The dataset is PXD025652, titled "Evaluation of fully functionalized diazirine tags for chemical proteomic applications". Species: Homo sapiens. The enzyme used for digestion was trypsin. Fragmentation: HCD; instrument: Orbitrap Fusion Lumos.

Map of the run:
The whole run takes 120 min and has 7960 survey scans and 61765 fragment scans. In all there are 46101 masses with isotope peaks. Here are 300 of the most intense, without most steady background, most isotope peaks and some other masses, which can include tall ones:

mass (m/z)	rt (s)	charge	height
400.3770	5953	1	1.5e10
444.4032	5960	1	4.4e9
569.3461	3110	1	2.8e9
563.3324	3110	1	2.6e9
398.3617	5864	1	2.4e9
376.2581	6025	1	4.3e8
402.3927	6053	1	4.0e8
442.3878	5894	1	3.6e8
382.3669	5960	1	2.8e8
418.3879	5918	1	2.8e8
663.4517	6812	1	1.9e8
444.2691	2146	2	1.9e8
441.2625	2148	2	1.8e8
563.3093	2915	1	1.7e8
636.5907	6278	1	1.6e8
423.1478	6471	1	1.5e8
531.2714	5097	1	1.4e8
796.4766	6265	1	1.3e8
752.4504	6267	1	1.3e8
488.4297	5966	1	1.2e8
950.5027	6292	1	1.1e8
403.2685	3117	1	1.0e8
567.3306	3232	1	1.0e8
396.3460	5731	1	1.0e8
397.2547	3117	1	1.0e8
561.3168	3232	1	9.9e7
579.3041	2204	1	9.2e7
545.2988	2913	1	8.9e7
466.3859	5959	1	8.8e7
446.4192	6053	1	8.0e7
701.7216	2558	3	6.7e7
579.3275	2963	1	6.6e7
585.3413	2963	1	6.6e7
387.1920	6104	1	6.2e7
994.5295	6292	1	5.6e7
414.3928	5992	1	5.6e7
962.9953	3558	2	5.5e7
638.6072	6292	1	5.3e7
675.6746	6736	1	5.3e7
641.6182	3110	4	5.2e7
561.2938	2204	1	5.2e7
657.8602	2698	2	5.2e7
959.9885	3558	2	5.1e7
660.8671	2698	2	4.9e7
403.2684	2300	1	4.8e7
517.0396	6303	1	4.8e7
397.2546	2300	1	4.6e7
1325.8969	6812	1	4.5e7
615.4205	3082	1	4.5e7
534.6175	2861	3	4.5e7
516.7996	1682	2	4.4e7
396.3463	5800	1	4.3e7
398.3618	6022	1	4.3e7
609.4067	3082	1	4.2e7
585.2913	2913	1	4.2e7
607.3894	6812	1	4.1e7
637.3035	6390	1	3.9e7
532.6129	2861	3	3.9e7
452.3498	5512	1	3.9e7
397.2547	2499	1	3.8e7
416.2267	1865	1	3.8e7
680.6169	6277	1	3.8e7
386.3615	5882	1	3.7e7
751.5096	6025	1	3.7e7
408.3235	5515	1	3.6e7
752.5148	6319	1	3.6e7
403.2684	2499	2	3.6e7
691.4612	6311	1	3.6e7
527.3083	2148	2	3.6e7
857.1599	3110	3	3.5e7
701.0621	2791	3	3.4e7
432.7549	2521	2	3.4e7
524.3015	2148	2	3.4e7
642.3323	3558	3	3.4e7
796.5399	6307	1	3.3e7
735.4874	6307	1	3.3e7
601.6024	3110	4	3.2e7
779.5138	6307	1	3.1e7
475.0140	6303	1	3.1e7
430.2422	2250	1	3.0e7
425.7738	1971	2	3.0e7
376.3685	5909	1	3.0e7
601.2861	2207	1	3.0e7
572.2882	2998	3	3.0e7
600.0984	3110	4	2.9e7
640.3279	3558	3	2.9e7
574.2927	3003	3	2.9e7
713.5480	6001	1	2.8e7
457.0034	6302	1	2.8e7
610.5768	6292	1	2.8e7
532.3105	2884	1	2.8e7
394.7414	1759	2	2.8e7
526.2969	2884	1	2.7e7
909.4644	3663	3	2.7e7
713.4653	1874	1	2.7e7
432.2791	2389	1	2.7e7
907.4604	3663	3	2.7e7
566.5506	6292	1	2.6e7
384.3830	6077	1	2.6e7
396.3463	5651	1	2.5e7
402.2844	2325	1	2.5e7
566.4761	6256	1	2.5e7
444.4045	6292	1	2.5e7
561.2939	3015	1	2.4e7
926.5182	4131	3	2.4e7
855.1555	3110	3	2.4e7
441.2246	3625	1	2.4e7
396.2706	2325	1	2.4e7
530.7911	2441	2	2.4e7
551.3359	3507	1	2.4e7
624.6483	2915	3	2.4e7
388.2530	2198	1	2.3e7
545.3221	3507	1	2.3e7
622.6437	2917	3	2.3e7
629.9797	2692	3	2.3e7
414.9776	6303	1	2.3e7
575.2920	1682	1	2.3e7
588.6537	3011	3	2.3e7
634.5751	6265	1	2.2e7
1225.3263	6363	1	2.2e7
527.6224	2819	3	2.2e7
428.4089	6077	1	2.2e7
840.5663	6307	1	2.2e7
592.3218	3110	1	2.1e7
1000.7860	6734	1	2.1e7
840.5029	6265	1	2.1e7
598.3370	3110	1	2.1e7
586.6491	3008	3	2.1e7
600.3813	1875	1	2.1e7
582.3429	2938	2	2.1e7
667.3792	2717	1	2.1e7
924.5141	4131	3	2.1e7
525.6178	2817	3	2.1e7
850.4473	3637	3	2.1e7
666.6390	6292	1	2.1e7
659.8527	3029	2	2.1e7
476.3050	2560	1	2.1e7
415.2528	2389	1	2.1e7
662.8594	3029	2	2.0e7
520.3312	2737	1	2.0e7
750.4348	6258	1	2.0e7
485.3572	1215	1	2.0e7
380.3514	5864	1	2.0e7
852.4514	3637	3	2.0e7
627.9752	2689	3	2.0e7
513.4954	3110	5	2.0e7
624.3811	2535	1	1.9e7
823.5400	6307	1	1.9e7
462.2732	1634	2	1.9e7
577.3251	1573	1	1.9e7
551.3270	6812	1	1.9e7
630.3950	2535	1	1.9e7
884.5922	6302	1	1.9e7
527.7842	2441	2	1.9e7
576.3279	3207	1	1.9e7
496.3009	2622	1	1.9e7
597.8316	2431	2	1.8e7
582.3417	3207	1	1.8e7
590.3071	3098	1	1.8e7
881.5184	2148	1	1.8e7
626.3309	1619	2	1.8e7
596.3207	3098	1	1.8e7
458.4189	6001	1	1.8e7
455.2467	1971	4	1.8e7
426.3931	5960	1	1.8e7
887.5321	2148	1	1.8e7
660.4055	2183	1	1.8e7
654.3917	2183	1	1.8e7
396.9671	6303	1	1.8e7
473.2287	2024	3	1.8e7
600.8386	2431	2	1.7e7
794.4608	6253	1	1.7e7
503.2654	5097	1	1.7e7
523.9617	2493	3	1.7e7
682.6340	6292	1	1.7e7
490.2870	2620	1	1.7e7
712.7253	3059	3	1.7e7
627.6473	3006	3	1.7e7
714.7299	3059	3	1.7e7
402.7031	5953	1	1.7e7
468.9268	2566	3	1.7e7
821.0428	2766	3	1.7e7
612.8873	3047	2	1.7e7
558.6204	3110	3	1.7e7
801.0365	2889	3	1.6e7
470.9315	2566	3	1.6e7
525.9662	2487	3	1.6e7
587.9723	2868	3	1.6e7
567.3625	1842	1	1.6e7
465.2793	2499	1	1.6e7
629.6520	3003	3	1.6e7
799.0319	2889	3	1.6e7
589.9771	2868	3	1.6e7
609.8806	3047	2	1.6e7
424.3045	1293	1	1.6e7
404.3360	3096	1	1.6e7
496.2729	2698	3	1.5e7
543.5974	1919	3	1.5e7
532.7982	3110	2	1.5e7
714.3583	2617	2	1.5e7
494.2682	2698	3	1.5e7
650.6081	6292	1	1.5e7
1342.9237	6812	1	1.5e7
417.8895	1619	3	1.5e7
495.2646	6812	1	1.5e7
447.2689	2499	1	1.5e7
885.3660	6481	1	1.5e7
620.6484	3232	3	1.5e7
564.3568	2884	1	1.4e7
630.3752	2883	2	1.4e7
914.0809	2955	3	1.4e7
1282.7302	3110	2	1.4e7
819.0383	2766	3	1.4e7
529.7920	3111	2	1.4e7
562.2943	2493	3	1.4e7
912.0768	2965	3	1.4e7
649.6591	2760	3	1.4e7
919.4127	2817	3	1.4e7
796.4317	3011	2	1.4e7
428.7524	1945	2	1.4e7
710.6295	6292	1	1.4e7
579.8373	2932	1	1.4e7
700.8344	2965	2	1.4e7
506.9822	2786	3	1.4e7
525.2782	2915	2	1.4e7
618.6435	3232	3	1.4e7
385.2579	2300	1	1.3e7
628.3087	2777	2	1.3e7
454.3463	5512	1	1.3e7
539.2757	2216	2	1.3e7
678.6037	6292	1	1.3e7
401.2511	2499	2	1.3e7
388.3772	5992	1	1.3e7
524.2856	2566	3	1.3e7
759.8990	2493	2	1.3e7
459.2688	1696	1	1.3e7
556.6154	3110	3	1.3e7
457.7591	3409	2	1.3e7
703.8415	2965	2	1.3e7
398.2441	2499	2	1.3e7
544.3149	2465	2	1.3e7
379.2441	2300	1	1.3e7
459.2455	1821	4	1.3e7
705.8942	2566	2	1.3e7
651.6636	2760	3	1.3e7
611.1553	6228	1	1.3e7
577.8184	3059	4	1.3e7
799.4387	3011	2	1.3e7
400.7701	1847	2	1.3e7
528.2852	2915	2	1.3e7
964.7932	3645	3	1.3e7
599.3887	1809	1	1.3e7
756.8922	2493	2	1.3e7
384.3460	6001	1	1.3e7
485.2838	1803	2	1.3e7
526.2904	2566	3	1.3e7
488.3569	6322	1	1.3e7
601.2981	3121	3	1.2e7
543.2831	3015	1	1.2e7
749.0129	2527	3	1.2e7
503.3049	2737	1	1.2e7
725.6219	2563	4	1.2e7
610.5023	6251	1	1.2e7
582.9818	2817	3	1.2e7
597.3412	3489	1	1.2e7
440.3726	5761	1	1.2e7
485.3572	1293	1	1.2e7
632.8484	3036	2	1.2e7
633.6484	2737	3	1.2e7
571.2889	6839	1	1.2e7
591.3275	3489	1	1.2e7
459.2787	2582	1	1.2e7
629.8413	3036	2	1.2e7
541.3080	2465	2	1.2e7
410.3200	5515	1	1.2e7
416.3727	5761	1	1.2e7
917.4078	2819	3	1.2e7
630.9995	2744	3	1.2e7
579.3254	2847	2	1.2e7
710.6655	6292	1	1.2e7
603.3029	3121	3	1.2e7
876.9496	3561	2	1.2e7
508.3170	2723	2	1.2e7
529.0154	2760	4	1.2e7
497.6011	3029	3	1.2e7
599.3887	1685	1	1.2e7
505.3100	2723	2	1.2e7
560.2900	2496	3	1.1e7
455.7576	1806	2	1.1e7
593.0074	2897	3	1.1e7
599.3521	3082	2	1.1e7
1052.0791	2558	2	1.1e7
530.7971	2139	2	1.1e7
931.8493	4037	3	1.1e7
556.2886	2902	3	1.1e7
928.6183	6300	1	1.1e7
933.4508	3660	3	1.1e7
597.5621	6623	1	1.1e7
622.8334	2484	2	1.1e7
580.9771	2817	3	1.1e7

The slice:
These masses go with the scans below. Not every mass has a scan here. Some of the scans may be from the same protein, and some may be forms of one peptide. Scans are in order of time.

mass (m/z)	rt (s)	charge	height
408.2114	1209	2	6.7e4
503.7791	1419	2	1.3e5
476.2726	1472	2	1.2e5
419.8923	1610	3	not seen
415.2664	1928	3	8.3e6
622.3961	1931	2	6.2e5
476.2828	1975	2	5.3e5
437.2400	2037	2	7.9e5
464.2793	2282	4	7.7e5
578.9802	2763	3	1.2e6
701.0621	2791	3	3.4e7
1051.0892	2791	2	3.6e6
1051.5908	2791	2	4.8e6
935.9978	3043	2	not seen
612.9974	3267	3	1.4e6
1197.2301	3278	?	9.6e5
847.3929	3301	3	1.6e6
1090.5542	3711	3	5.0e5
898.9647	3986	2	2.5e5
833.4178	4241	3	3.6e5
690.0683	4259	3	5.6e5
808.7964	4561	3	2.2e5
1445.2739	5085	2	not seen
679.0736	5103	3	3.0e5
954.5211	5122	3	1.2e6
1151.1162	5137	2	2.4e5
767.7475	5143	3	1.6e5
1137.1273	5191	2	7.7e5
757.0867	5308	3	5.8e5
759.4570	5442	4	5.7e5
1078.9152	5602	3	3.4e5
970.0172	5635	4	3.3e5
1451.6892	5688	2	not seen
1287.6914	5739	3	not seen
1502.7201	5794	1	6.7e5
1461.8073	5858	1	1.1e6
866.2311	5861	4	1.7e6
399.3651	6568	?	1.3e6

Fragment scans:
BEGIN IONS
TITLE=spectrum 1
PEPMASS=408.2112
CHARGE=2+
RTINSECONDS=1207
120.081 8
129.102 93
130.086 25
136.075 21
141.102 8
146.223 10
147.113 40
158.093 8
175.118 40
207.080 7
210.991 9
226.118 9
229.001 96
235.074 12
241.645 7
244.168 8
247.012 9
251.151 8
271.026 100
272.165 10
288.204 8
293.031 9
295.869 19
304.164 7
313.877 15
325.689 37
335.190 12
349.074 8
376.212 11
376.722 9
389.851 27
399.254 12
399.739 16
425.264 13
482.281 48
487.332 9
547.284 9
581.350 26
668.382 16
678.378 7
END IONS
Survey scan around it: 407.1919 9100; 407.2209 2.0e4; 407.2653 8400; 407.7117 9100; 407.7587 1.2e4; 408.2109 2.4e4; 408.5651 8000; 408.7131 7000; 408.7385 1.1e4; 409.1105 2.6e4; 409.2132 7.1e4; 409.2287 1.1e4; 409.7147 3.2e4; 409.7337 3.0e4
Plausible peptides:
- M(+15.99)SVGHLR 99%
Annotated peaks:
y4 482.281
y1 175.118
y6-H2O++ 325.689
y5 581.350
y6 668.382
y3 425.264
b2 235.074
precursor-CH4SO++ 376.212
y1-NH3 158.093
y2 288.204
a2 207.080
y4++ 241.645

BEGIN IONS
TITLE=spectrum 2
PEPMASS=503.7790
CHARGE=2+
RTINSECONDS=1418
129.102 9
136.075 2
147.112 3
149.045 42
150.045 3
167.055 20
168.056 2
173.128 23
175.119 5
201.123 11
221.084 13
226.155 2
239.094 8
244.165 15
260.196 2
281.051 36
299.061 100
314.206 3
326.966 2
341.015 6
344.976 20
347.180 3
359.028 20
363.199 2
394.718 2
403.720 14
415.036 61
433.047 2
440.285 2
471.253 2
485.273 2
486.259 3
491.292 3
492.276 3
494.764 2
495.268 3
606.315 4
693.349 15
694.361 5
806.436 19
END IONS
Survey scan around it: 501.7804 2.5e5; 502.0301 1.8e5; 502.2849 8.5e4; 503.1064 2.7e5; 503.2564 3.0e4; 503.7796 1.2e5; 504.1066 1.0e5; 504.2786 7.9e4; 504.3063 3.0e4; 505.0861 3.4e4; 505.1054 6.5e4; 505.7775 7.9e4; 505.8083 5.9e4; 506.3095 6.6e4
Plausible peptides:
- SILSDKTSR 99%
Annotated peaks:
a2 173.128
y7 806.436
y6 693.349
y7++ 403.720
b2 201.123
y1 175.119
y5 606.315
y4 491.292
precursor-NH3++ 495.268
y6++ 347.180
b3 314.206
y7-H2O++ 394.718
y3 363.199

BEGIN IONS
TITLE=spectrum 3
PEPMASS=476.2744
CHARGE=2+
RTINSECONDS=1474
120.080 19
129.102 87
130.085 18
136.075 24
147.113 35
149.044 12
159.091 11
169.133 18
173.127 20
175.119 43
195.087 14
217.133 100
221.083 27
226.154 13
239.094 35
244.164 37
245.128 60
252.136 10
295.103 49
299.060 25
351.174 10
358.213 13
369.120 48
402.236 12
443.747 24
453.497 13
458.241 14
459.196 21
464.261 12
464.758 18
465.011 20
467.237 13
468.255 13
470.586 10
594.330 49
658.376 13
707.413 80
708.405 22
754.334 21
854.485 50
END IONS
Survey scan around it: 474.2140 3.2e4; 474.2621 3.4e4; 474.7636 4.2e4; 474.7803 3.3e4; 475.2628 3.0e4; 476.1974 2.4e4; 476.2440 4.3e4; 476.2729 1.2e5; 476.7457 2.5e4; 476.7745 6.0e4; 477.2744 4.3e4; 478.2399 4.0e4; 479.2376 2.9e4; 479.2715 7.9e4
Plausible peptides:
- PFIVNHPK 99%
Annotated peaks:
a2 217.133
y1-H2O 129.102
y6 707.413
b2 245.128
y7 854.485
y5 594.330
y2 244.164
y1 147.113
Imm-F 120.080
y1-NH3 130.085
b3 358.213
y2-H2O 226.154
internal-IVNH 464.261
internal-VNH 351.174

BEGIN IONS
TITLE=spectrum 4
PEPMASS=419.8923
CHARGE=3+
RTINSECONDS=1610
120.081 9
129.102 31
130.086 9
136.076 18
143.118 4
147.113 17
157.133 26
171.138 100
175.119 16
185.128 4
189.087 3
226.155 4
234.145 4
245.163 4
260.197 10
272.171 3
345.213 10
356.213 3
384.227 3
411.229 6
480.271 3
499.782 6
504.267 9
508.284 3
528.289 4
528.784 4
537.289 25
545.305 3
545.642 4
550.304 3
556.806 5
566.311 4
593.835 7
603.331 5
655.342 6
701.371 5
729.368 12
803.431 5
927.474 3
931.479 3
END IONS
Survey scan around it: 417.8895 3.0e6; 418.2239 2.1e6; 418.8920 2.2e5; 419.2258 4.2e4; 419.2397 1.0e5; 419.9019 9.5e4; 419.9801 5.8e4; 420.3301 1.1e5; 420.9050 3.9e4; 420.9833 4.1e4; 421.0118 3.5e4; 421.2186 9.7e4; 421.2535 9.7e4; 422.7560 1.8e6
Plausible peptides:
- TPKGPSSVEDIK 99%
Annotated peaks:
y1-H2O 129.102
y1 147.113
y2 260.197
y1-NH3 130.086
y4 504.267
b7 655.342
y5 603.331
b4 384.227
b6-H2O 550.304
y9 931.479

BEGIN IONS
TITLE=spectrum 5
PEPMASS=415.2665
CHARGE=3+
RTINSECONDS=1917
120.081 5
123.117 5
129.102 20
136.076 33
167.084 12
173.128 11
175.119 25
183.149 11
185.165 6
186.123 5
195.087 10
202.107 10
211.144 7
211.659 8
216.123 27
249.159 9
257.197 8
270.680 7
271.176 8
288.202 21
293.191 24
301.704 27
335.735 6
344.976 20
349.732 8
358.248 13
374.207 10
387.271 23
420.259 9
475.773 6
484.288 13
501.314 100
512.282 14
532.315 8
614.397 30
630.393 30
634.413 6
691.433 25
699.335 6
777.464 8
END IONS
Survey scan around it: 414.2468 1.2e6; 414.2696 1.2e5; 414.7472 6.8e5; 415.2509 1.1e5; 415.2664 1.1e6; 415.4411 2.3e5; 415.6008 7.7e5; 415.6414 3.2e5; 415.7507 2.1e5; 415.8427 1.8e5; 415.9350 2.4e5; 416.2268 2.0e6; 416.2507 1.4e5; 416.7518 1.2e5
Plausible peptides:
- KKPIYINVIR 99%
Annotated peaks:
y4 501.314
Imm-Y 136.076
y5 614.397
b5 630.393
y1 175.119
y3 387.271
y2 288.202
b2++ 129.102
y4-NH3 484.288
internal-PI-CO 183.149
internal-PIY 374.207
b7-H2O++ 420.259
y6 777.464
b2 257.197
y2-NH3 271.176
internal-PI 211.144

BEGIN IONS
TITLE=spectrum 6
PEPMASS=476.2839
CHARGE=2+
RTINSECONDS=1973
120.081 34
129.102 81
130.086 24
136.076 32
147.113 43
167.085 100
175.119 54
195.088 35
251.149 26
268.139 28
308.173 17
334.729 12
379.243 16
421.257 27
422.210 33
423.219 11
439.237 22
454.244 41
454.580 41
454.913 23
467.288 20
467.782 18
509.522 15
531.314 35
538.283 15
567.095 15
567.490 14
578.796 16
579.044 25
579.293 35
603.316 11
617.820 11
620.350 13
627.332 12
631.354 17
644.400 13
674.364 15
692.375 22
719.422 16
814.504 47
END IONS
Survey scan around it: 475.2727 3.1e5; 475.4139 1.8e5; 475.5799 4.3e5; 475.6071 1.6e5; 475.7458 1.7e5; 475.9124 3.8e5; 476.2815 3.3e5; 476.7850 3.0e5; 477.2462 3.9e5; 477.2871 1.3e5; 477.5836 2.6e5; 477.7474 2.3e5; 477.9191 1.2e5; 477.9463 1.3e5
Plausible peptides:
- HGLLPSSLK 99%
Annotated peaks:
y1-H2O 129.102
y8 814.504
y1 147.113
b2 195.088
y5 531.314
b4 421.257
y1-NH3 130.086
b7 692.375
b3 308.173
y7++ 379.243
b7-H2O 674.364
y6 644.400

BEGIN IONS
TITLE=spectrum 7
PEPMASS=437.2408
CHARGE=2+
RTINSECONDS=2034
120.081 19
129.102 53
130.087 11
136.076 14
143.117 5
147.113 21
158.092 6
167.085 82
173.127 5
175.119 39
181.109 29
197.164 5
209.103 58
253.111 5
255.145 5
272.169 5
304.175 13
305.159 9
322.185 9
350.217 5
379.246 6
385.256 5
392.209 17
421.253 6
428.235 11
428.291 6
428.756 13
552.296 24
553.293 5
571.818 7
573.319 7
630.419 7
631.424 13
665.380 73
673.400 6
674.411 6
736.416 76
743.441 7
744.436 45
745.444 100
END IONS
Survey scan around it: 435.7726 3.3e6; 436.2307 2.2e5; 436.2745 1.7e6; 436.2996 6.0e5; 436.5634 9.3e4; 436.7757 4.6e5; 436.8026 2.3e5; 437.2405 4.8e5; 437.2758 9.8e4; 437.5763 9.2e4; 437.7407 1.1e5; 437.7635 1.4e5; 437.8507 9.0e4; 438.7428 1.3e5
Plausible peptides:
- HALMVFR 99%
Annotated peaks:
y6 736.416
y5 665.380
b2 209.103
y1 175.119
a2 181.109
b5 552.296
Imm-F 120.081
b3-H2O 304.175
precursor-H2O++ 428.235
y2-NH3 305.159
b3 322.185
y3 421.253
y1-NH3 158.092

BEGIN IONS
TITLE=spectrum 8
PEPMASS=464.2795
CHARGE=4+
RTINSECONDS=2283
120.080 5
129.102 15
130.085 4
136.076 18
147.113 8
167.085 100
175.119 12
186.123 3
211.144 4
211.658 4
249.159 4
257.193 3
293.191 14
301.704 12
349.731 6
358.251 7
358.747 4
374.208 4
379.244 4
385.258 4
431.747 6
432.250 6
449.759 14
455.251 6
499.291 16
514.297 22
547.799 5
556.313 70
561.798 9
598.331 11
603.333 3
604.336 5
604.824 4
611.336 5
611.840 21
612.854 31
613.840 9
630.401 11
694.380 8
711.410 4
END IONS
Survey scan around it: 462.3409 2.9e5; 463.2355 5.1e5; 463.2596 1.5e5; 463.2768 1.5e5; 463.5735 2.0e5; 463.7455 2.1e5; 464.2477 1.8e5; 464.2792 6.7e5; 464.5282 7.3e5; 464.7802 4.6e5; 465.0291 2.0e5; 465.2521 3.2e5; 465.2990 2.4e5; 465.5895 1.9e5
Relative to scan 5, this peptide measures about 610.31 Da heavier. The peaks in common include that scan's b2, b2++, b5 and y1.
Plausible peptides:
- KKPIYINVIRDPIER 99%
Annotated peaks:
y9++ 556.313
y10++ 612.854
y4 514.297
Imm-Y 136.076
y8++ 499.291
b2++ 129.102
y7++ 449.759
y1 175.119
b5 630.401
y11++ 694.380
y9-NH3++ 547.799
y10-NH3++ 604.336
internal-PI 211.144
internal-PIY 374.208
b2 257.193

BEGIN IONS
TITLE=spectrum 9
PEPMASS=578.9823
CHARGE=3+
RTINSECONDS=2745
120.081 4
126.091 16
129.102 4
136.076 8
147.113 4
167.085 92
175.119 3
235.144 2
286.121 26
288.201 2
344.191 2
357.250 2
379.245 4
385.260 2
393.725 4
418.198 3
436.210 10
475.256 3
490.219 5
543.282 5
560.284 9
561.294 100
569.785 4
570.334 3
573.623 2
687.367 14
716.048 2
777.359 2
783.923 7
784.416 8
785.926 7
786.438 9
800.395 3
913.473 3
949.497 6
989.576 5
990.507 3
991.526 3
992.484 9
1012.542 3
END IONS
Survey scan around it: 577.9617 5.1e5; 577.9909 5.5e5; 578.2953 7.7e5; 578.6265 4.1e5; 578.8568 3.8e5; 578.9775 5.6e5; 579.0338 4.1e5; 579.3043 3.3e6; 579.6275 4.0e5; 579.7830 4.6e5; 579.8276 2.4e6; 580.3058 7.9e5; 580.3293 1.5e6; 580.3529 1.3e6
Plausible peptides:
- HRVFFVYVGGESPLK 90%
Annotated peaks:
b5 687.367
b6 786.438
Imm-Y 136.076
b7 949.497
y1-H2O 129.102
y1 147.113
Imm-F 120.081
b6++ 393.725
b7++ 475.256
y3 357.250
b5++ 344.191

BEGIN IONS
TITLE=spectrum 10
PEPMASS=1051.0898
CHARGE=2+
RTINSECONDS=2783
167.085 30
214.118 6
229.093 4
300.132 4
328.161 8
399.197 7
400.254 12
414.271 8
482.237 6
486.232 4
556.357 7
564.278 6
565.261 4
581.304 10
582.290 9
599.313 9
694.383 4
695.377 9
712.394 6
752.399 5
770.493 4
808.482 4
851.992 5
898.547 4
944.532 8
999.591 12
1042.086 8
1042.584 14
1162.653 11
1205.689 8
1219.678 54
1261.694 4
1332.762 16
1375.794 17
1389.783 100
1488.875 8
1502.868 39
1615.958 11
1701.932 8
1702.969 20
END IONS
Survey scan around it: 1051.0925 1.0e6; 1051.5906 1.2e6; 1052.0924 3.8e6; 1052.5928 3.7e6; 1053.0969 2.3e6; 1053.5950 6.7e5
Plausible peptides:
- VNNASLIGLGYTQTLRPGVK 99%
Annotated peaks:
y13 1389.783
y11 1219.678
y14 1502.868
y16 1702.969
y12 1332.762
precursor-NH3++ 1042.584
y9 999.591
y4 400.254
y10 1162.653
y15 1615.958
b6-H2O 581.304
b6-NH3 582.290
b7-NH3 695.377
b6 599.313
b16 1701.932
precursor-H2O++ 1042.086
b3 328.161
y18++ 944.532
b4 399.197
y5 556.357
b2 214.118
b7 712.394
b8-NH3 752.399
y16++ 851.992
internal-NNA 300.132
y7 770.493
b5 486.232
y8 898.547
y15++ 808.482
b7-H2O 694.383
internal-NN 229.093

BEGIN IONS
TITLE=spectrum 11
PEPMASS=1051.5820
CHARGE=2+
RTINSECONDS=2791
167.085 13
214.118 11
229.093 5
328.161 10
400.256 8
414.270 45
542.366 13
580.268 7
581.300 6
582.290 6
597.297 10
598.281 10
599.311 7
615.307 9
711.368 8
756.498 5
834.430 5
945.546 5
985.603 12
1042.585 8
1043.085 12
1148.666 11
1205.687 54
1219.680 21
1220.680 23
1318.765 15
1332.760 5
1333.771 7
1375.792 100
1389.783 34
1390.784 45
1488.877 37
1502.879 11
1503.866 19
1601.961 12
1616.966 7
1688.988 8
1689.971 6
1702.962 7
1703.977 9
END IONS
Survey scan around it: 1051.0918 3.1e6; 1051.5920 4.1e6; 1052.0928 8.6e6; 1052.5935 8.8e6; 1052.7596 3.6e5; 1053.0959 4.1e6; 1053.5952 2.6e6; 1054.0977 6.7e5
Against scan 10, this peptide measures about 0.98 Da heavier. The peaks in common include scan 10's b2, b3, b6 and y4. Moved by the same mass: scan 10's y11 to 1220.680, y12 to 1333.771, y13 to 1390.784, y14 to 1503.866, y15 to 1616.966.
Plausible peptides:
- VNNASLIGLGYTQ(+0.98)TLRPGVK 75%
Annotated peaks:
y13 1390.784
y11 1220.680
y14 1503.866
precursor-NH3++ 1043.085
b2 214.118
b3 328.161
y16 1703.977
y4 400.256
precursor-H2O++ 1042.585
y15 1616.966
y12 1333.771
b6 599.311
b6-NH3 582.290
b6-H2O 581.300

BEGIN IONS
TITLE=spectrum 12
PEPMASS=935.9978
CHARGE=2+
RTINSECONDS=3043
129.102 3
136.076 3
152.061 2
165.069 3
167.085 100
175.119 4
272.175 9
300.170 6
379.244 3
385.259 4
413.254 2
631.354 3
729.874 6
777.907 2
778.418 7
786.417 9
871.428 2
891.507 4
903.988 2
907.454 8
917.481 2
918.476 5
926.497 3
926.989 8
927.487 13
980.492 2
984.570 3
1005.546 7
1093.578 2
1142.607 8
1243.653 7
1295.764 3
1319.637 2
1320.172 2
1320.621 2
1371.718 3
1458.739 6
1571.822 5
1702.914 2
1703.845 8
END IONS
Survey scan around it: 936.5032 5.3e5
Plausible peptides:
- WILSQTHNIFTQAGVR 99%
Annotated peaks:
precursor-NH3++ 927.487
y14++ 786.417
a2 272.175
precursor-H2O++ 926.989
y10 1142.607
y11 1243.653
y9 1005.546
y7 778.418
y13 1458.739
y13++ 729.874
b2 300.170
y14 1571.822
y8 891.507
a3 385.259
y1 175.119
y12 1371.718
y6 631.354
b8 980.492
y14-NH3++ 777.907
b9 1093.578
b3 413.254

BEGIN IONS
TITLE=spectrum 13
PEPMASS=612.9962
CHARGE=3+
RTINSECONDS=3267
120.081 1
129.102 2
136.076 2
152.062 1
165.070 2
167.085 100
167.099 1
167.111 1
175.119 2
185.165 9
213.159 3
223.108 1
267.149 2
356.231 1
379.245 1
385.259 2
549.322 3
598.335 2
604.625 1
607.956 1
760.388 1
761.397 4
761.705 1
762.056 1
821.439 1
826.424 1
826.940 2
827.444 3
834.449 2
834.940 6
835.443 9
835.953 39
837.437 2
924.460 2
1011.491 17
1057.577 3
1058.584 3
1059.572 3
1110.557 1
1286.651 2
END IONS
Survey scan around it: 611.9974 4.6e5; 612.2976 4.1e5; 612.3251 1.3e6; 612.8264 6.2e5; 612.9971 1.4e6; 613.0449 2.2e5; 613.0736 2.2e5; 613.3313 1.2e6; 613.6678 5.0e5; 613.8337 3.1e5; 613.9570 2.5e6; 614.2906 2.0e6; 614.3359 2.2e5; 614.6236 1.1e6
Plausible peptides:
- DPIERLVSYYYFLR isolated at M+3 90%
Annotated peaks:
y7 1011.491
y5 761.397
y6 924.460
Imm-Y 136.076
y1 175.119
y4 598.335
y8 1110.557
Imm-F 120.081

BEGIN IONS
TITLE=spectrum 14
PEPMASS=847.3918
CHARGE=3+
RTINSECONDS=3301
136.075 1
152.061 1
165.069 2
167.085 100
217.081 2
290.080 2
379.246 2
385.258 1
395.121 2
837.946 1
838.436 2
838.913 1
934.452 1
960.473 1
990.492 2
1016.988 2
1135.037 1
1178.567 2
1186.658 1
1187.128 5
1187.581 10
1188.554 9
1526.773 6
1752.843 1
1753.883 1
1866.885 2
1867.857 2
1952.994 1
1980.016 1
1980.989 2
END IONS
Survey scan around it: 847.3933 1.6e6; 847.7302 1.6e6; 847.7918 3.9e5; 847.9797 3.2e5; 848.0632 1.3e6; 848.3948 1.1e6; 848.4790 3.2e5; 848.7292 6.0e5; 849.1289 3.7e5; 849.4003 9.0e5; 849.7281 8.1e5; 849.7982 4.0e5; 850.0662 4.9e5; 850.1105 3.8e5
Plausible peptides:
- YSGSYNDYLRAAQM(+15.99)HSGYQRR isolated at M+1 60%
Annotated peaks:
y20++ 1188.554
y9 1178.567
Imm-Y 136.075
y14 1752.843
y15++ 934.452

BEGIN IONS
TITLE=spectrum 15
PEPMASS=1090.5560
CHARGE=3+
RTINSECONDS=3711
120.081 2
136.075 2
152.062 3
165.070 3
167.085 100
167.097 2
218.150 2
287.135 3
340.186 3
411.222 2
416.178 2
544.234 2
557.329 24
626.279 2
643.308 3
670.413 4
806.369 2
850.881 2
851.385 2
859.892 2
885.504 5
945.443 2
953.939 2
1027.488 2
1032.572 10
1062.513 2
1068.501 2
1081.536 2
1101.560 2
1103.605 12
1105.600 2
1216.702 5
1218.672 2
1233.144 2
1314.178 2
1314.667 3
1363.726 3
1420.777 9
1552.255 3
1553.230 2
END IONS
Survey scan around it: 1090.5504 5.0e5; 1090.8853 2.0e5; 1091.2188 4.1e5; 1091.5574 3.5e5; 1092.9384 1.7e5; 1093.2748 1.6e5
Plausible peptides:
- TGQEQVYYVGHSQGTTIGFIAFSQIPELAK 99%
Annotated peaks:
y5 557.329
y10 1103.605
y9 1032.572
y13 1420.777
y8 885.504
y11 1216.702
y6 670.413
b6 643.308
y25++ 1363.726
b3 287.135
internal-IPE 340.186
b19++ 1027.488
b6-NH3 626.279
b4 416.178
b16-H2O++ 859.892
b5 544.234
y2 218.150
b18-NH3++ 945.443
b9 1068.501
y24++ 1314.178
Imm-F 120.081
b18++ 953.939
Imm-Y 136.075
internal-PELA 411.222
b7 806.369

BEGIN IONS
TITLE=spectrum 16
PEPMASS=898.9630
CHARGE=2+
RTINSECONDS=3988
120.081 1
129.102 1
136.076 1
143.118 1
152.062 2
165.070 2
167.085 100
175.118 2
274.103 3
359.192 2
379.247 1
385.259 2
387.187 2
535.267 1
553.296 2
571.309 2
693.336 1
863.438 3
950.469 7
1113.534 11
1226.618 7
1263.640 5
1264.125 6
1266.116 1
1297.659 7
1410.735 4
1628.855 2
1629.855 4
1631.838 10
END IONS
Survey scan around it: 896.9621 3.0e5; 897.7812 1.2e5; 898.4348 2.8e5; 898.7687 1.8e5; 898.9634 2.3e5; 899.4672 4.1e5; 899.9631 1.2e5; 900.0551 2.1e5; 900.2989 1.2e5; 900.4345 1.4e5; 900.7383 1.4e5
Plausible peptides:
- TDGILALYSGLSASLC(+57.02)R 99%
Annotated peaks:
y10 1113.534
y11 1226.618
y9 950.469
y12 1297.659
y13 1410.735
y8 863.438
b3 274.103
a4 359.192
b6 571.309
b4 387.187
b6-H2O 553.296
y1 175.118
Imm-Y 136.076
y6 693.336
y4 535.267

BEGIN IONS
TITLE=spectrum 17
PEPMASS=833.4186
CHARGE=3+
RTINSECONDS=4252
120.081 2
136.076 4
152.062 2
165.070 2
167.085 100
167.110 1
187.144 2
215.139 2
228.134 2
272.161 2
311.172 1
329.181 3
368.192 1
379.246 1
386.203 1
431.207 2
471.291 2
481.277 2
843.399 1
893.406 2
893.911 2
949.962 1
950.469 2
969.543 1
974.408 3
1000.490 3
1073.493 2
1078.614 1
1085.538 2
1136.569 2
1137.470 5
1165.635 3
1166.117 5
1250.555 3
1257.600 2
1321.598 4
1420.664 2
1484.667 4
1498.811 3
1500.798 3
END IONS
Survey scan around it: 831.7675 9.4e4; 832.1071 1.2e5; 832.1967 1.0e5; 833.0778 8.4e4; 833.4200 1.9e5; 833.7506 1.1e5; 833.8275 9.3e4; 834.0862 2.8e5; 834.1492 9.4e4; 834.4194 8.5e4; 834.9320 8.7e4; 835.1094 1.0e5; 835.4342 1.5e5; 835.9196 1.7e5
Plausible peptides:
- GGLTGLTLTSLYALYNNWEHM(+15.99)K 99%
Annotated peaks:
y8 1137.470
y10 1321.598
y11 1484.667
Imm-Y 136.076
y7 974.408
y16++ 1000.490
y9 1250.555
b4 329.181
y14++ iso1 893.911
y18++ 1085.538
y15++ iso1 950.469
b3 228.134
y14++ 893.406
y3 431.207
internal-GLT 272.161
y10-CH4SO 1257.600
b6-H2O 481.277
y11-CH4SO 1420.664
b5-H2O 368.192
y15++ 949.962
b4-H2O 311.172
b5 386.203

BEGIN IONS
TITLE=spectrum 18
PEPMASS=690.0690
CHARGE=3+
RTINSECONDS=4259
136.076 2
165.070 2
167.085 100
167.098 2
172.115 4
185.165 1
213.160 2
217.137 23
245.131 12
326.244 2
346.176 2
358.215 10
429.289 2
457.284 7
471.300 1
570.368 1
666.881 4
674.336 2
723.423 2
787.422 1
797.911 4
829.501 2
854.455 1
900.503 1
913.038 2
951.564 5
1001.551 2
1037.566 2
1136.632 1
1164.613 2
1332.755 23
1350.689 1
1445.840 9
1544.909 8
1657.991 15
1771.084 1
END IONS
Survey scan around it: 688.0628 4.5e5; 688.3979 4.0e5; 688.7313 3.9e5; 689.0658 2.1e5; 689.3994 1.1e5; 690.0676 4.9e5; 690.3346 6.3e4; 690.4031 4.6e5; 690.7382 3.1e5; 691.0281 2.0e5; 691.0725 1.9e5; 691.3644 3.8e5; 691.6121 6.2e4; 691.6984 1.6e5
Plausible peptides: none found

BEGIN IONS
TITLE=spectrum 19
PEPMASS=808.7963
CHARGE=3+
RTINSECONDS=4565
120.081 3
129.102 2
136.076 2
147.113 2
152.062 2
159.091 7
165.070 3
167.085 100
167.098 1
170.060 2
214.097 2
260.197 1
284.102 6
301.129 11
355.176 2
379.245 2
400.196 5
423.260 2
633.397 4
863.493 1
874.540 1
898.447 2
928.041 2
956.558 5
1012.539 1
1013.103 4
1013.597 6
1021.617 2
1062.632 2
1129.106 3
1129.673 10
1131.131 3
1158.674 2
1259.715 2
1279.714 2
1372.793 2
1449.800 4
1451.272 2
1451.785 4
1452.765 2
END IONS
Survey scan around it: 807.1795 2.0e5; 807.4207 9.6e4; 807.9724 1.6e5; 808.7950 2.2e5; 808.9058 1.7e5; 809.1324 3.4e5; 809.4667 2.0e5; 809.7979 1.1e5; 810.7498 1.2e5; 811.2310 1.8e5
Plausible peptides:
- WNVLGLQGALLTHFLQPIYLK 99%
Annotated peaks:
b2 301.129
Imm-W 159.091
b2-NH3 284.102
y18++ iso1 1013.597
y17++ 956.558
b3 400.196
y5 633.397
y18++ 1013.103
b20-NH3++ 1131.131
Imm-F 120.081
Imm-Y 136.076
y3 423.260
y10 1259.715
y9 1158.674
y11 1372.793
y19++ 1062.632
y1 147.113
y1-H2O 129.102
y8 1021.617
y16++ 928.041
y2 260.197
y7 874.540

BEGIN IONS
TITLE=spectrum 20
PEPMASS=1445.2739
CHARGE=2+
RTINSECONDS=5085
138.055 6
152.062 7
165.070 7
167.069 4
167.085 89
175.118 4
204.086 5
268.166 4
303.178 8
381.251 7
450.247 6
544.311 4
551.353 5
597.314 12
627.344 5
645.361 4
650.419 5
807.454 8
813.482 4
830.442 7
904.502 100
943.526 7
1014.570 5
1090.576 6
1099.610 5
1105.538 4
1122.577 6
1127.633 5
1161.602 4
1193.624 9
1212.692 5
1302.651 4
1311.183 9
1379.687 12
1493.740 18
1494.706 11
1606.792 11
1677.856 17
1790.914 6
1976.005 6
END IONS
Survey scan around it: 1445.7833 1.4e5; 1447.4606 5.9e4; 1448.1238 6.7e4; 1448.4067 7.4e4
Plausible peptides:
- AVVPLGLYTGQLALNWAW(+31.99)PPIFFGAR 70%
- AVVPLGLYTGQLALNW(+31.99)AWPPIFFGAR 20%
The site of the modification is ambiguous.
Annotated peaks under the best match:
y8 904.502
y12 1493.740
y14 1677.856
y5 597.314
y11 1379.687
y13 1606.792
y10 1193.624
y3 303.178
y7 807.454
internal-PLGL 381.251
y9 1122.577
y17 1976.005
y4 450.247
y15 1790.914
b11 1099.610
b12 1212.692
b7 650.419
internal-PLGLY 544.311
internal-PLG 268.166
y9-NH3 1105.538
b8 813.482
y1 175.118
internal-PLGLYT 645.361

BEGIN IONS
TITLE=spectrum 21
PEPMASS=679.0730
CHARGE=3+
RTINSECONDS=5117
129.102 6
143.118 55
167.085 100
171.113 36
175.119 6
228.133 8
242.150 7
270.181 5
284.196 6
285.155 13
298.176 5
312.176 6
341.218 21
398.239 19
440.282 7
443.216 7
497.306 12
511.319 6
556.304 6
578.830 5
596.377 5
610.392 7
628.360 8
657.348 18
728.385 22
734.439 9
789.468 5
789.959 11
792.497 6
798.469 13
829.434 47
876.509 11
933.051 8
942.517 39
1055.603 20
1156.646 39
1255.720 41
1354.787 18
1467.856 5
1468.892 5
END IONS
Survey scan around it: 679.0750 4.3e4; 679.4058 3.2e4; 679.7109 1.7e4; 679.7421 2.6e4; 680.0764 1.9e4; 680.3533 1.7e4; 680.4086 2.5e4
Plausible peptides:
- AVLGVQLVVTLLTATLMHR 99%
Annotated peaks:
a2 143.118
y7 829.434
y11 1255.720
y8 942.517
y10 1156.646
b2 171.113
y6 728.385
b4 341.218
y9 1055.603
internal-LGVQ 398.239
y5 657.348
y12 1354.787
internal-GVQ 285.155
y14++ 798.469
y14-NH3++ 789.959
y16++ 876.509
y13++ 734.439
y17++ 933.051
internal-VQ 228.133
y11++ 628.360
b5 440.282
y3 443.216
internal-QL 242.150
b3 284.196
y1 175.119
y4 556.304
y2 312.176
internal-VLG 270.181
y13 1467.856
y10++ 578.830
y14-H2O++ 789.468

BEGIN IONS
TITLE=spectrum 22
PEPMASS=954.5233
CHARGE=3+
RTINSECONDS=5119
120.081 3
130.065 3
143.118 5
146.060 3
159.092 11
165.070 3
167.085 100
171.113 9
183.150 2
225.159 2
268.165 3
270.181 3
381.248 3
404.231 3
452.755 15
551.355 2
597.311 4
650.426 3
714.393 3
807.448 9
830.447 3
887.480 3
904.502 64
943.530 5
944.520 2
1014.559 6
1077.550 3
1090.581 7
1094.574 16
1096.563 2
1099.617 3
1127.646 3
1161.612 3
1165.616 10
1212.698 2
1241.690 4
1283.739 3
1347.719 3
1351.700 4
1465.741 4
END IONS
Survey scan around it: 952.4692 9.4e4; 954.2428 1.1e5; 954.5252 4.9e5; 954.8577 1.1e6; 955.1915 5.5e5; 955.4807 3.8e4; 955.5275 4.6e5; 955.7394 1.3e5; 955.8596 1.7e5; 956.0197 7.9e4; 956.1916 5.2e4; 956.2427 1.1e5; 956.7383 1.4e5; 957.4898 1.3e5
Plausible peptides:
- AVVPLGLYTGQLALNWAW(+3.99)PPIFFGAR 90%
Annotated peaks:
y8 904.502
y9 1094.574
y8++ 452.755
Imm-W 159.092
y10 1165.616
y7 807.448
b2 171.113
a2 143.118
y12 1465.741
y11 1351.700
y5 597.311
y8-NH3 887.480
y9-NH3 1077.550
b3 270.181
internal-PLGL 381.248
Imm-F 120.081
b7 650.426
y7++ 404.231
internal-PLG 268.165
b13 1283.739
b11 1099.617
b12 1212.698

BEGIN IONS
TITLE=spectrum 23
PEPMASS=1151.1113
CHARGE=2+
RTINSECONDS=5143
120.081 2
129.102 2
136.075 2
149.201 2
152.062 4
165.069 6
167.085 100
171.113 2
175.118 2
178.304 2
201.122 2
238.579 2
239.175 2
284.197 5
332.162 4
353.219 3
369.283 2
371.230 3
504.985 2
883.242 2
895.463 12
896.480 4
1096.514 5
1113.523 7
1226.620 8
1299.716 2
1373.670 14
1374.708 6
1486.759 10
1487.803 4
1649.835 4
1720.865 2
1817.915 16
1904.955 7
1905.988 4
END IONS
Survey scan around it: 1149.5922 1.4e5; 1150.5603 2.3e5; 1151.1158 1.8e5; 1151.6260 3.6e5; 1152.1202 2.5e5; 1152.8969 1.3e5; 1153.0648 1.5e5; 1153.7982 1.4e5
Plausible peptides:
- LGLISPAYLFLW(+31.99)PEAFLYR 90%
Annotated peaks:
y14 1817.915
y10 1373.670
y7 895.463
y11 1486.759
y9 1226.620
y15 1904.955
y8 1113.523
y8-NH3 1096.514
b3 284.197
y12 1649.835
internal-GLIS 371.230
y13 1720.865
Imm-Y 136.075
y1 175.118
Imm-F 120.081
b2 171.113

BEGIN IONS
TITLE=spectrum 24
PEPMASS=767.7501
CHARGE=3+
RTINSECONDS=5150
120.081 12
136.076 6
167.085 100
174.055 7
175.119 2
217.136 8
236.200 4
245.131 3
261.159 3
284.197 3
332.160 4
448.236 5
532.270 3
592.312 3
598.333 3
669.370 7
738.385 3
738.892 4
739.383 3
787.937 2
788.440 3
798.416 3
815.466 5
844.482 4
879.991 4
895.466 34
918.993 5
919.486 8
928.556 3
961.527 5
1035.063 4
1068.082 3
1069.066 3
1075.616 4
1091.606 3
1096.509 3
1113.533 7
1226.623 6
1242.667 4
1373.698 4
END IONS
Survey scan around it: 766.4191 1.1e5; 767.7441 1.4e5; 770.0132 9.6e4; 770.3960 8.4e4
Same neutral mass as scan 23, at another charge and at about the same time. The peaks in common include that scan's b3, y1, y7, y8, y9 and y10.
Plausible peptides:
- LGLISPAYLFLW(+31.99)PEAFLYR 90%
Annotated peaks:
y7 895.466
Imm-F 120.081
y5 669.370
y8 1113.533
y9 1226.623
Imm-Y 136.076
b8 815.466
y7++ 448.236
y10 1373.698
b10 1075.616
internal-PAY 332.160
b3 284.197
y8-NH3 1096.509
y6 798.416
b9 928.556
y4 598.333
internal-LFLW(+31.99) 592.312
y1 175.119

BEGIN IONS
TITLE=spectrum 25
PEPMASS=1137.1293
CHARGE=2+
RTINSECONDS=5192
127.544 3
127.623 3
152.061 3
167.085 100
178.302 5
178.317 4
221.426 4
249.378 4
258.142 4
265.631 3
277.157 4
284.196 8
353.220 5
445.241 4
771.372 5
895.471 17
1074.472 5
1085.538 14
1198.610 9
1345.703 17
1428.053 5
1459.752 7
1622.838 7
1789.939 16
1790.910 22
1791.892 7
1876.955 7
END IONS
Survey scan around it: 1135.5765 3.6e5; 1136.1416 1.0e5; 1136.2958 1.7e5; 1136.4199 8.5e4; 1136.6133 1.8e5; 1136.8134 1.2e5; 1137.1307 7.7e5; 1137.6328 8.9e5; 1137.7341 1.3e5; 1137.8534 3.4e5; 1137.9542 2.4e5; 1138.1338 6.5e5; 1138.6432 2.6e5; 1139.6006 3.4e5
Plausible peptides:
- LGLISPAYLFLW(+3.99)PEAFLYR 40%
Annotated peaks:
y10 1345.703
y7 895.471
y14 1789.939
y8 1085.538
y9 1198.610
b3 284.196
y15 1876.955
internal-PAYL 445.241

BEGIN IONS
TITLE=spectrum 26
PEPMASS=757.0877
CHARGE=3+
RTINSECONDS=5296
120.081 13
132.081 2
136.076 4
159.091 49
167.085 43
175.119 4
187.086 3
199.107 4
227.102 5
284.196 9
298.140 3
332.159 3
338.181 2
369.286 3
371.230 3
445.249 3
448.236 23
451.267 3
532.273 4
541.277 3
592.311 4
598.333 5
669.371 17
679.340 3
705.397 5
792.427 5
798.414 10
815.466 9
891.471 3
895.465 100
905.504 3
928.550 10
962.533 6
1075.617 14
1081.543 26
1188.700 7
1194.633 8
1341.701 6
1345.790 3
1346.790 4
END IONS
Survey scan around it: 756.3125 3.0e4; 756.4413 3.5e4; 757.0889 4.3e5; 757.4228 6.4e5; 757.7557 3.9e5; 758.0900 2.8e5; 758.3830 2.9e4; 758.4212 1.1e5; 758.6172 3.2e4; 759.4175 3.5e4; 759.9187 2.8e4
Relative to scan 23, this peptide measures about 31.97 Da lighter. Recurring here: that scan's b3, y1 and y7. Shifted by that mass: scan 23's y8 to 1081.543, y9 to 1194.633, y10 to 1341.701.
Plausible peptides:
- LGLISPAYLFLWPEAFLYR 99%
Annotated peaks:
y7 895.465
Imm-W 159.091
y8 1081.543
y7++ 448.236
y5 669.371
b10 1075.617
Imm-F 120.081
y6 798.414
b9 928.550
b3 284.196
b8 815.466
y9 1194.633
b11 1188.700
y10 1341.701
y4 598.333
internal-PE 227.102
internal-PAYLFL 705.397
internal-PAYLF 592.311
internal-PE-CO 199.107
y1 175.119
Imm-Y 136.076
y8-H2O++ 532.273
y8++ 541.277
internal-PAY 332.159
internal-PEA 298.140
internal-GLIS 371.230
y3 451.267
y2 338.181

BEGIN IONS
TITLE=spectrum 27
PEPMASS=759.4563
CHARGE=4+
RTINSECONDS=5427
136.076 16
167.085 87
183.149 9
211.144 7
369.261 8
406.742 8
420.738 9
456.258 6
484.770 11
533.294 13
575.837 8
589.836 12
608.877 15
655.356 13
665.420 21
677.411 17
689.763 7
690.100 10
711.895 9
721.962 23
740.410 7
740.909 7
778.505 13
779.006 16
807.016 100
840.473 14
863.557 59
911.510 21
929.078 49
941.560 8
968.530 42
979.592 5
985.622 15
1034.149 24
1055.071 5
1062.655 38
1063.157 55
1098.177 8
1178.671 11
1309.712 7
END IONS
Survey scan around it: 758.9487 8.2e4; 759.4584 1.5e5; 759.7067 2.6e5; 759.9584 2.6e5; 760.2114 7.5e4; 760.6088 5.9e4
Plausible peptides:
- VIRPPNYAGPLMLGLLLAVIGGLVYLRR 99%
Annotated peaks:
y15++ 807.016
y16++ 863.557
y20++ iso1 1063.157
y17++ 929.078
b9 968.530
y20++ 1062.655
y19++ 1034.149
y13++ 721.962
b8 911.510
y12++ 665.420
b6 677.411
y14++ iso1 779.006
Imm-Y 136.076
y11++ 608.877
y18++ 985.622
b7 840.473
b10++ 533.294
y14++ 778.505
b12++ 655.356
b11++ 589.836
b9++ 484.770
b11 1178.671
y19+++ iso1 690.100
b13++ 711.895
internal-PL-CO 183.149
b7++ 420.738
y21++ 1098.177
y26+++ 941.560
b3 369.261
b12 1309.712
y19+++ 689.763
b14++ iso1 740.909
internal-PL 211.144
b14++ 740.410
b8++ 456.258

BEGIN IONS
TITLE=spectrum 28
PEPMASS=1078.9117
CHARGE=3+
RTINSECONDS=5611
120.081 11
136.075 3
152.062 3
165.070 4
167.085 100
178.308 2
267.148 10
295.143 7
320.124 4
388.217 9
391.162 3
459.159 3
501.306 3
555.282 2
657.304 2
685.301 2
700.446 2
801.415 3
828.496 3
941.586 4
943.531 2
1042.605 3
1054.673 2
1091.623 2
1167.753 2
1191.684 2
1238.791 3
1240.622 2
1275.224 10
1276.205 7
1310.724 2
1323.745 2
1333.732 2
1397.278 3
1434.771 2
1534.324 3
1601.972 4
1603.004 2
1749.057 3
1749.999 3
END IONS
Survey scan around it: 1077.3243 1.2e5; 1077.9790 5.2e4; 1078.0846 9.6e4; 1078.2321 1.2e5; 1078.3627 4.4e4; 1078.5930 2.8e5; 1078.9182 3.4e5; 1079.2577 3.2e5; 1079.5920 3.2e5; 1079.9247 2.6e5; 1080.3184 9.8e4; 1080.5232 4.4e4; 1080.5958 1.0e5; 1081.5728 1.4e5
Plausible peptides:
- FFFGDAPASLDAFVFSYLALLLQAKLPSGK isolated at M+1 90%
Annotated peaks:
Imm-F 120.081
a2 267.148
y24++ 1275.224
y4 388.217
b2 295.143
y15 1601.972
internal-FGD 320.124
y9 941.586
y16 1749.057
y5 501.306
y8 828.496
y12 1238.791
Imm-Y 136.075
internal-FGDA 391.162
a6 657.304
internal-PASLDA 555.282
b6 685.301
y7 700.446
y10 1054.673
y11 1167.753
y25++ 1310.724

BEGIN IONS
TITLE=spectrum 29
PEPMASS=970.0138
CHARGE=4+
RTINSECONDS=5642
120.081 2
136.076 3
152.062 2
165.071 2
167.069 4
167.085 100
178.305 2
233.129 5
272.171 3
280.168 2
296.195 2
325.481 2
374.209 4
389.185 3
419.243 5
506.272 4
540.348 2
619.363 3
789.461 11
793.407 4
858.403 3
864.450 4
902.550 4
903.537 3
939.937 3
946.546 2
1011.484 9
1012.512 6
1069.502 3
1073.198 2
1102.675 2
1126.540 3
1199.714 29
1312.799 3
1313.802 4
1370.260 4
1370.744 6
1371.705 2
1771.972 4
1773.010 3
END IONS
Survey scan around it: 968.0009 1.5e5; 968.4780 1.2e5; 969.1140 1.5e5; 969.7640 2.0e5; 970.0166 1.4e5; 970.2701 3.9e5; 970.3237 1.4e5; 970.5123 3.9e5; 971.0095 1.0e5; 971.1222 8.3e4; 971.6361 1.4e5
Plausible peptides:
- LLSHDQVAM(+15.99)PYQWEYPYLLSILPSLLGLLSFPR isolated at M+1 80%
- LLSHDQVAM(+15.99)PYQ(+0.98)WEYPYLLSILPSLLGLLSFPR 5%
Deamidation and a 13C precursor both add about 1 Da.
Annotated peaks under the best match:
y11 1199.714
y7 789.461
b9 1011.484
y3 419.243
y4 506.272
y12 iso1 1313.802
b8 864.450
internal-PYL 374.209
y8 902.550
b7 793.407
y2 272.171
y12 1312.799
b17++ 1069.502
y5 619.363
internal-PYQ 389.185
Imm-Y 136.076
y10 1102.675
b3-H2O 296.195
Imm-F 120.081

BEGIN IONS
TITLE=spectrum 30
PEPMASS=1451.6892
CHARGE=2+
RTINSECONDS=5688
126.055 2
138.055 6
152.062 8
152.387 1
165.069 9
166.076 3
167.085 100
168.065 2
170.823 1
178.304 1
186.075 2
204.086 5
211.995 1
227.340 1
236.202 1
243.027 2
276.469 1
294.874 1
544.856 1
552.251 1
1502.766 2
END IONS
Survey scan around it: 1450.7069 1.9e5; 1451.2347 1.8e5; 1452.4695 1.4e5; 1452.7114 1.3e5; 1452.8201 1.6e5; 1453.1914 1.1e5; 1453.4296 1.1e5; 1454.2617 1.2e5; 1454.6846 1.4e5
Plausible peptides: no confident match

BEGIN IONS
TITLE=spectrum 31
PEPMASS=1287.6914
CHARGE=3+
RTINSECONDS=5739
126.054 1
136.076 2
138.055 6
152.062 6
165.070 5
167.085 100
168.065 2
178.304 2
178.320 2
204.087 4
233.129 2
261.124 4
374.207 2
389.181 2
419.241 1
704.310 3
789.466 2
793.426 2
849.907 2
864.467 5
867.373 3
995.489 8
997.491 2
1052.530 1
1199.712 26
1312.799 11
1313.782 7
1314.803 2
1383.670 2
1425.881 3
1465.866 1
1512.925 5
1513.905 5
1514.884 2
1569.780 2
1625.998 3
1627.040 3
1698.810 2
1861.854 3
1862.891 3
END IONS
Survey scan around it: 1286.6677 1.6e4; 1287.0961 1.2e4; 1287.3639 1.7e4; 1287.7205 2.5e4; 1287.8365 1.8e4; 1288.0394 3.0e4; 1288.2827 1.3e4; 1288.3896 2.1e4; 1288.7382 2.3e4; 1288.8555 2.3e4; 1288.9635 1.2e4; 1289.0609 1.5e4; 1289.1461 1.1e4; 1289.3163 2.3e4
Plausible peptides:
- LLSHDQVAMPYQWEYPYLLSILPSLLGLLSFPR isolated at M+1 90%
Annotated peaks:
y11 1199.712
y12 1312.799
b9 995.489
y14 1512.925
b8 864.467
y15 1625.998
y13 1425.881
internal-PYQWE 704.310
b15 1861.854
internal-PYQWEY 867.373
internal-PYL 374.207
internal-PYQ 389.181
y7 789.466
b14 1698.810
b7 793.426
b13 1569.780
b12 1383.670
b14++ 849.907
Imm-Y 136.076
y3 419.241

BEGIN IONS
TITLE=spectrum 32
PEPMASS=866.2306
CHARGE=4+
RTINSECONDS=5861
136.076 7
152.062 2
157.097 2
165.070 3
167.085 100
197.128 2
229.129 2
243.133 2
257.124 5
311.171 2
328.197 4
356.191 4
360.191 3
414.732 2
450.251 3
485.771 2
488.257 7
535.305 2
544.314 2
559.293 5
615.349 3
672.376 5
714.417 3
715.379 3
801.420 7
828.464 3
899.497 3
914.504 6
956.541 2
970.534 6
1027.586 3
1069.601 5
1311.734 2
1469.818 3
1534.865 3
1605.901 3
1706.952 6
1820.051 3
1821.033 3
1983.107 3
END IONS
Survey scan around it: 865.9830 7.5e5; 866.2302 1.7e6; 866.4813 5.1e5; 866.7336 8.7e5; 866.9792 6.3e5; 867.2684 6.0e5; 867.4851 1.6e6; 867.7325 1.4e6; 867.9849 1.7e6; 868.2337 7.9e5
Plausible peptides:
- SFAAFLASRLIGGISKGN(+0.98)VSLSTAIVADLGSPLAR isolated at M+1 35%
- SFAAFLASRLIGGISKGNVSLSTAIVADLGSPLAR isolated at M+2 5%
Deamidation and a 13C precursor both add about 1 Da.
Annotated peaks under the best match:
y8 828.464
y9 899.497
y9++ 450.251
y2-NH3 229.129
y8++ 414.732

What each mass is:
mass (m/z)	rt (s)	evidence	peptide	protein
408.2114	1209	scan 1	M(+15.99)SVGHLR	JAGN1
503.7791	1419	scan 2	SILSDKTSR	SLC30A7
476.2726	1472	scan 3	PFIVNHPK	ADAR
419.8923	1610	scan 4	TPKGPSSVEDIK	NPM1
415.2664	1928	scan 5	KKPIYINVIR	HS2ST1
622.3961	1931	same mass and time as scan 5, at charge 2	KKPIYINVIR	HS2ST1
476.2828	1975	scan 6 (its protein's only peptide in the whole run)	HGLLPSSLK	SLC15A4 (rests on one peptide)
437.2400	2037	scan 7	HALMVFR	SMPD4
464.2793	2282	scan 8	KKPIYINVIRDPIER	HS2ST1
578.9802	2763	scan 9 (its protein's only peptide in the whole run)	HRVFFVYVGGESPLK	TMX3 (rests on one peptide)
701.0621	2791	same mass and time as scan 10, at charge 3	VNNASLIGLGYTQTLRPGVK	VDAC3
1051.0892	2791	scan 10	VNNASLIGLGYTQTLRPGVK	VDAC3
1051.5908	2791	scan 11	VNNASLIGLGYTQ(+0.98)TLRPGVK (uncertain)	VDAC3, if the peptide is right
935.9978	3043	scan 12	WILSQTHNIFTQAGVR	SLC30A7
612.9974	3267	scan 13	DPIERLVSYYYFLR isolated at M+3	HS2ST1
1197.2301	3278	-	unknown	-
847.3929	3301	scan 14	YSGSYNDYLRAAQM(+15.99)HSGYQRR isolated at M+1 (uncertain)	RBM14, if the peptide is right
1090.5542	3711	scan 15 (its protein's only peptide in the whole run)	TGQEQVYYVGHSQGTTIGFIAFSQIPELAK	LIPA (rests on one peptide)
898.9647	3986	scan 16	TDGILALYSGLSASLC(+57.02)R	SLC25A10
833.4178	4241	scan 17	GGLTGLTLTSLYALYNNWEHM(+15.99)K	TIMM23
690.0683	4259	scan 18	unknown	-
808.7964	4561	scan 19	WNVLGLQGALLTHFLQPIYLK	ADAR
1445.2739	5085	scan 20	AVVPLGLYTGQLALNWAW(+31.99)PPIFFGAR (site uncertain)	TSPO
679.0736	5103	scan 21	AVLGVQLVVTLLTATLMHR	TMEM161A
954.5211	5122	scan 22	AVVPLGLYTGQLALNWAW(+3.99)PPIFFGAR	TSPO
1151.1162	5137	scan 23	LGLISPAYLFLW(+31.99)PEAFLYR	DERL1
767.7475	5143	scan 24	LGLISPAYLFLW(+31.99)PEAFLYR	DERL1
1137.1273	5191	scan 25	LGLISPAYLFLW(+3.99)PEAFLYR (only a guess)	DERL1, if the peptide is right
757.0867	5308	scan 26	LGLISPAYLFLWPEAFLYR	DERL1
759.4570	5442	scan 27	VIRPPNYAGPLMLGLLLAVIGGLVYLRR	MAGT1
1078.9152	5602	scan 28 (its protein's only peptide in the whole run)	FFFGDAPASLDAFVFSYLALLLQAKLPSGK isolated at M+1	MTX1 (rests on one peptide)
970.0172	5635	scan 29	LLSHDQVAM(+15.99)PYQWEYPYLLSILPSLLGLLSFPR isolated at M+1 (uncertain)	JAGN1
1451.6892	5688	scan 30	unknown	-
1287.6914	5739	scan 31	LLSHDQVAMPYQWEYPYLLSILPSLLGLLSFPR isolated at M+1	JAGN1
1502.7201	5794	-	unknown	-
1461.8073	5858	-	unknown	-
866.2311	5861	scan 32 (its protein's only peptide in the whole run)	SFAAFLASRLIGGISKGN(+0.98)VSLSTAIVADLGSPLAR isolated at M+1 (only a guess)	MFSD10, if the peptide is right (rests on one peptide)
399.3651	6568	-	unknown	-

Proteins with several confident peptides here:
- Scans 1, 29 and 31: 2 peptides of Protein jagunal homolog 1 (JAGN1, Q8N5M9). These scans cover residues 55-94 of its 183 residues.
- Scans 2 and 12: 2 peptides of Zinc transporter 7 (SLC30A7, Q8NEW0). These scans cover residues 28-36 and 350-365 of its 376 residues.
- Scans 3 and 19: 2 peptides of Double-stranded RNA-specific adenosine deaminase (ADAR, P55265). These scans cover residues 1043-1063 and 1098-1105 of its 1226 residues.
- Scans 5, 8 and 13: 3 peptides of Heparan sulfate 2-O-sulfotransferase 1 (HS2ST1, Q7LGA3). These scans cover residues 155-178 of its 356 residues.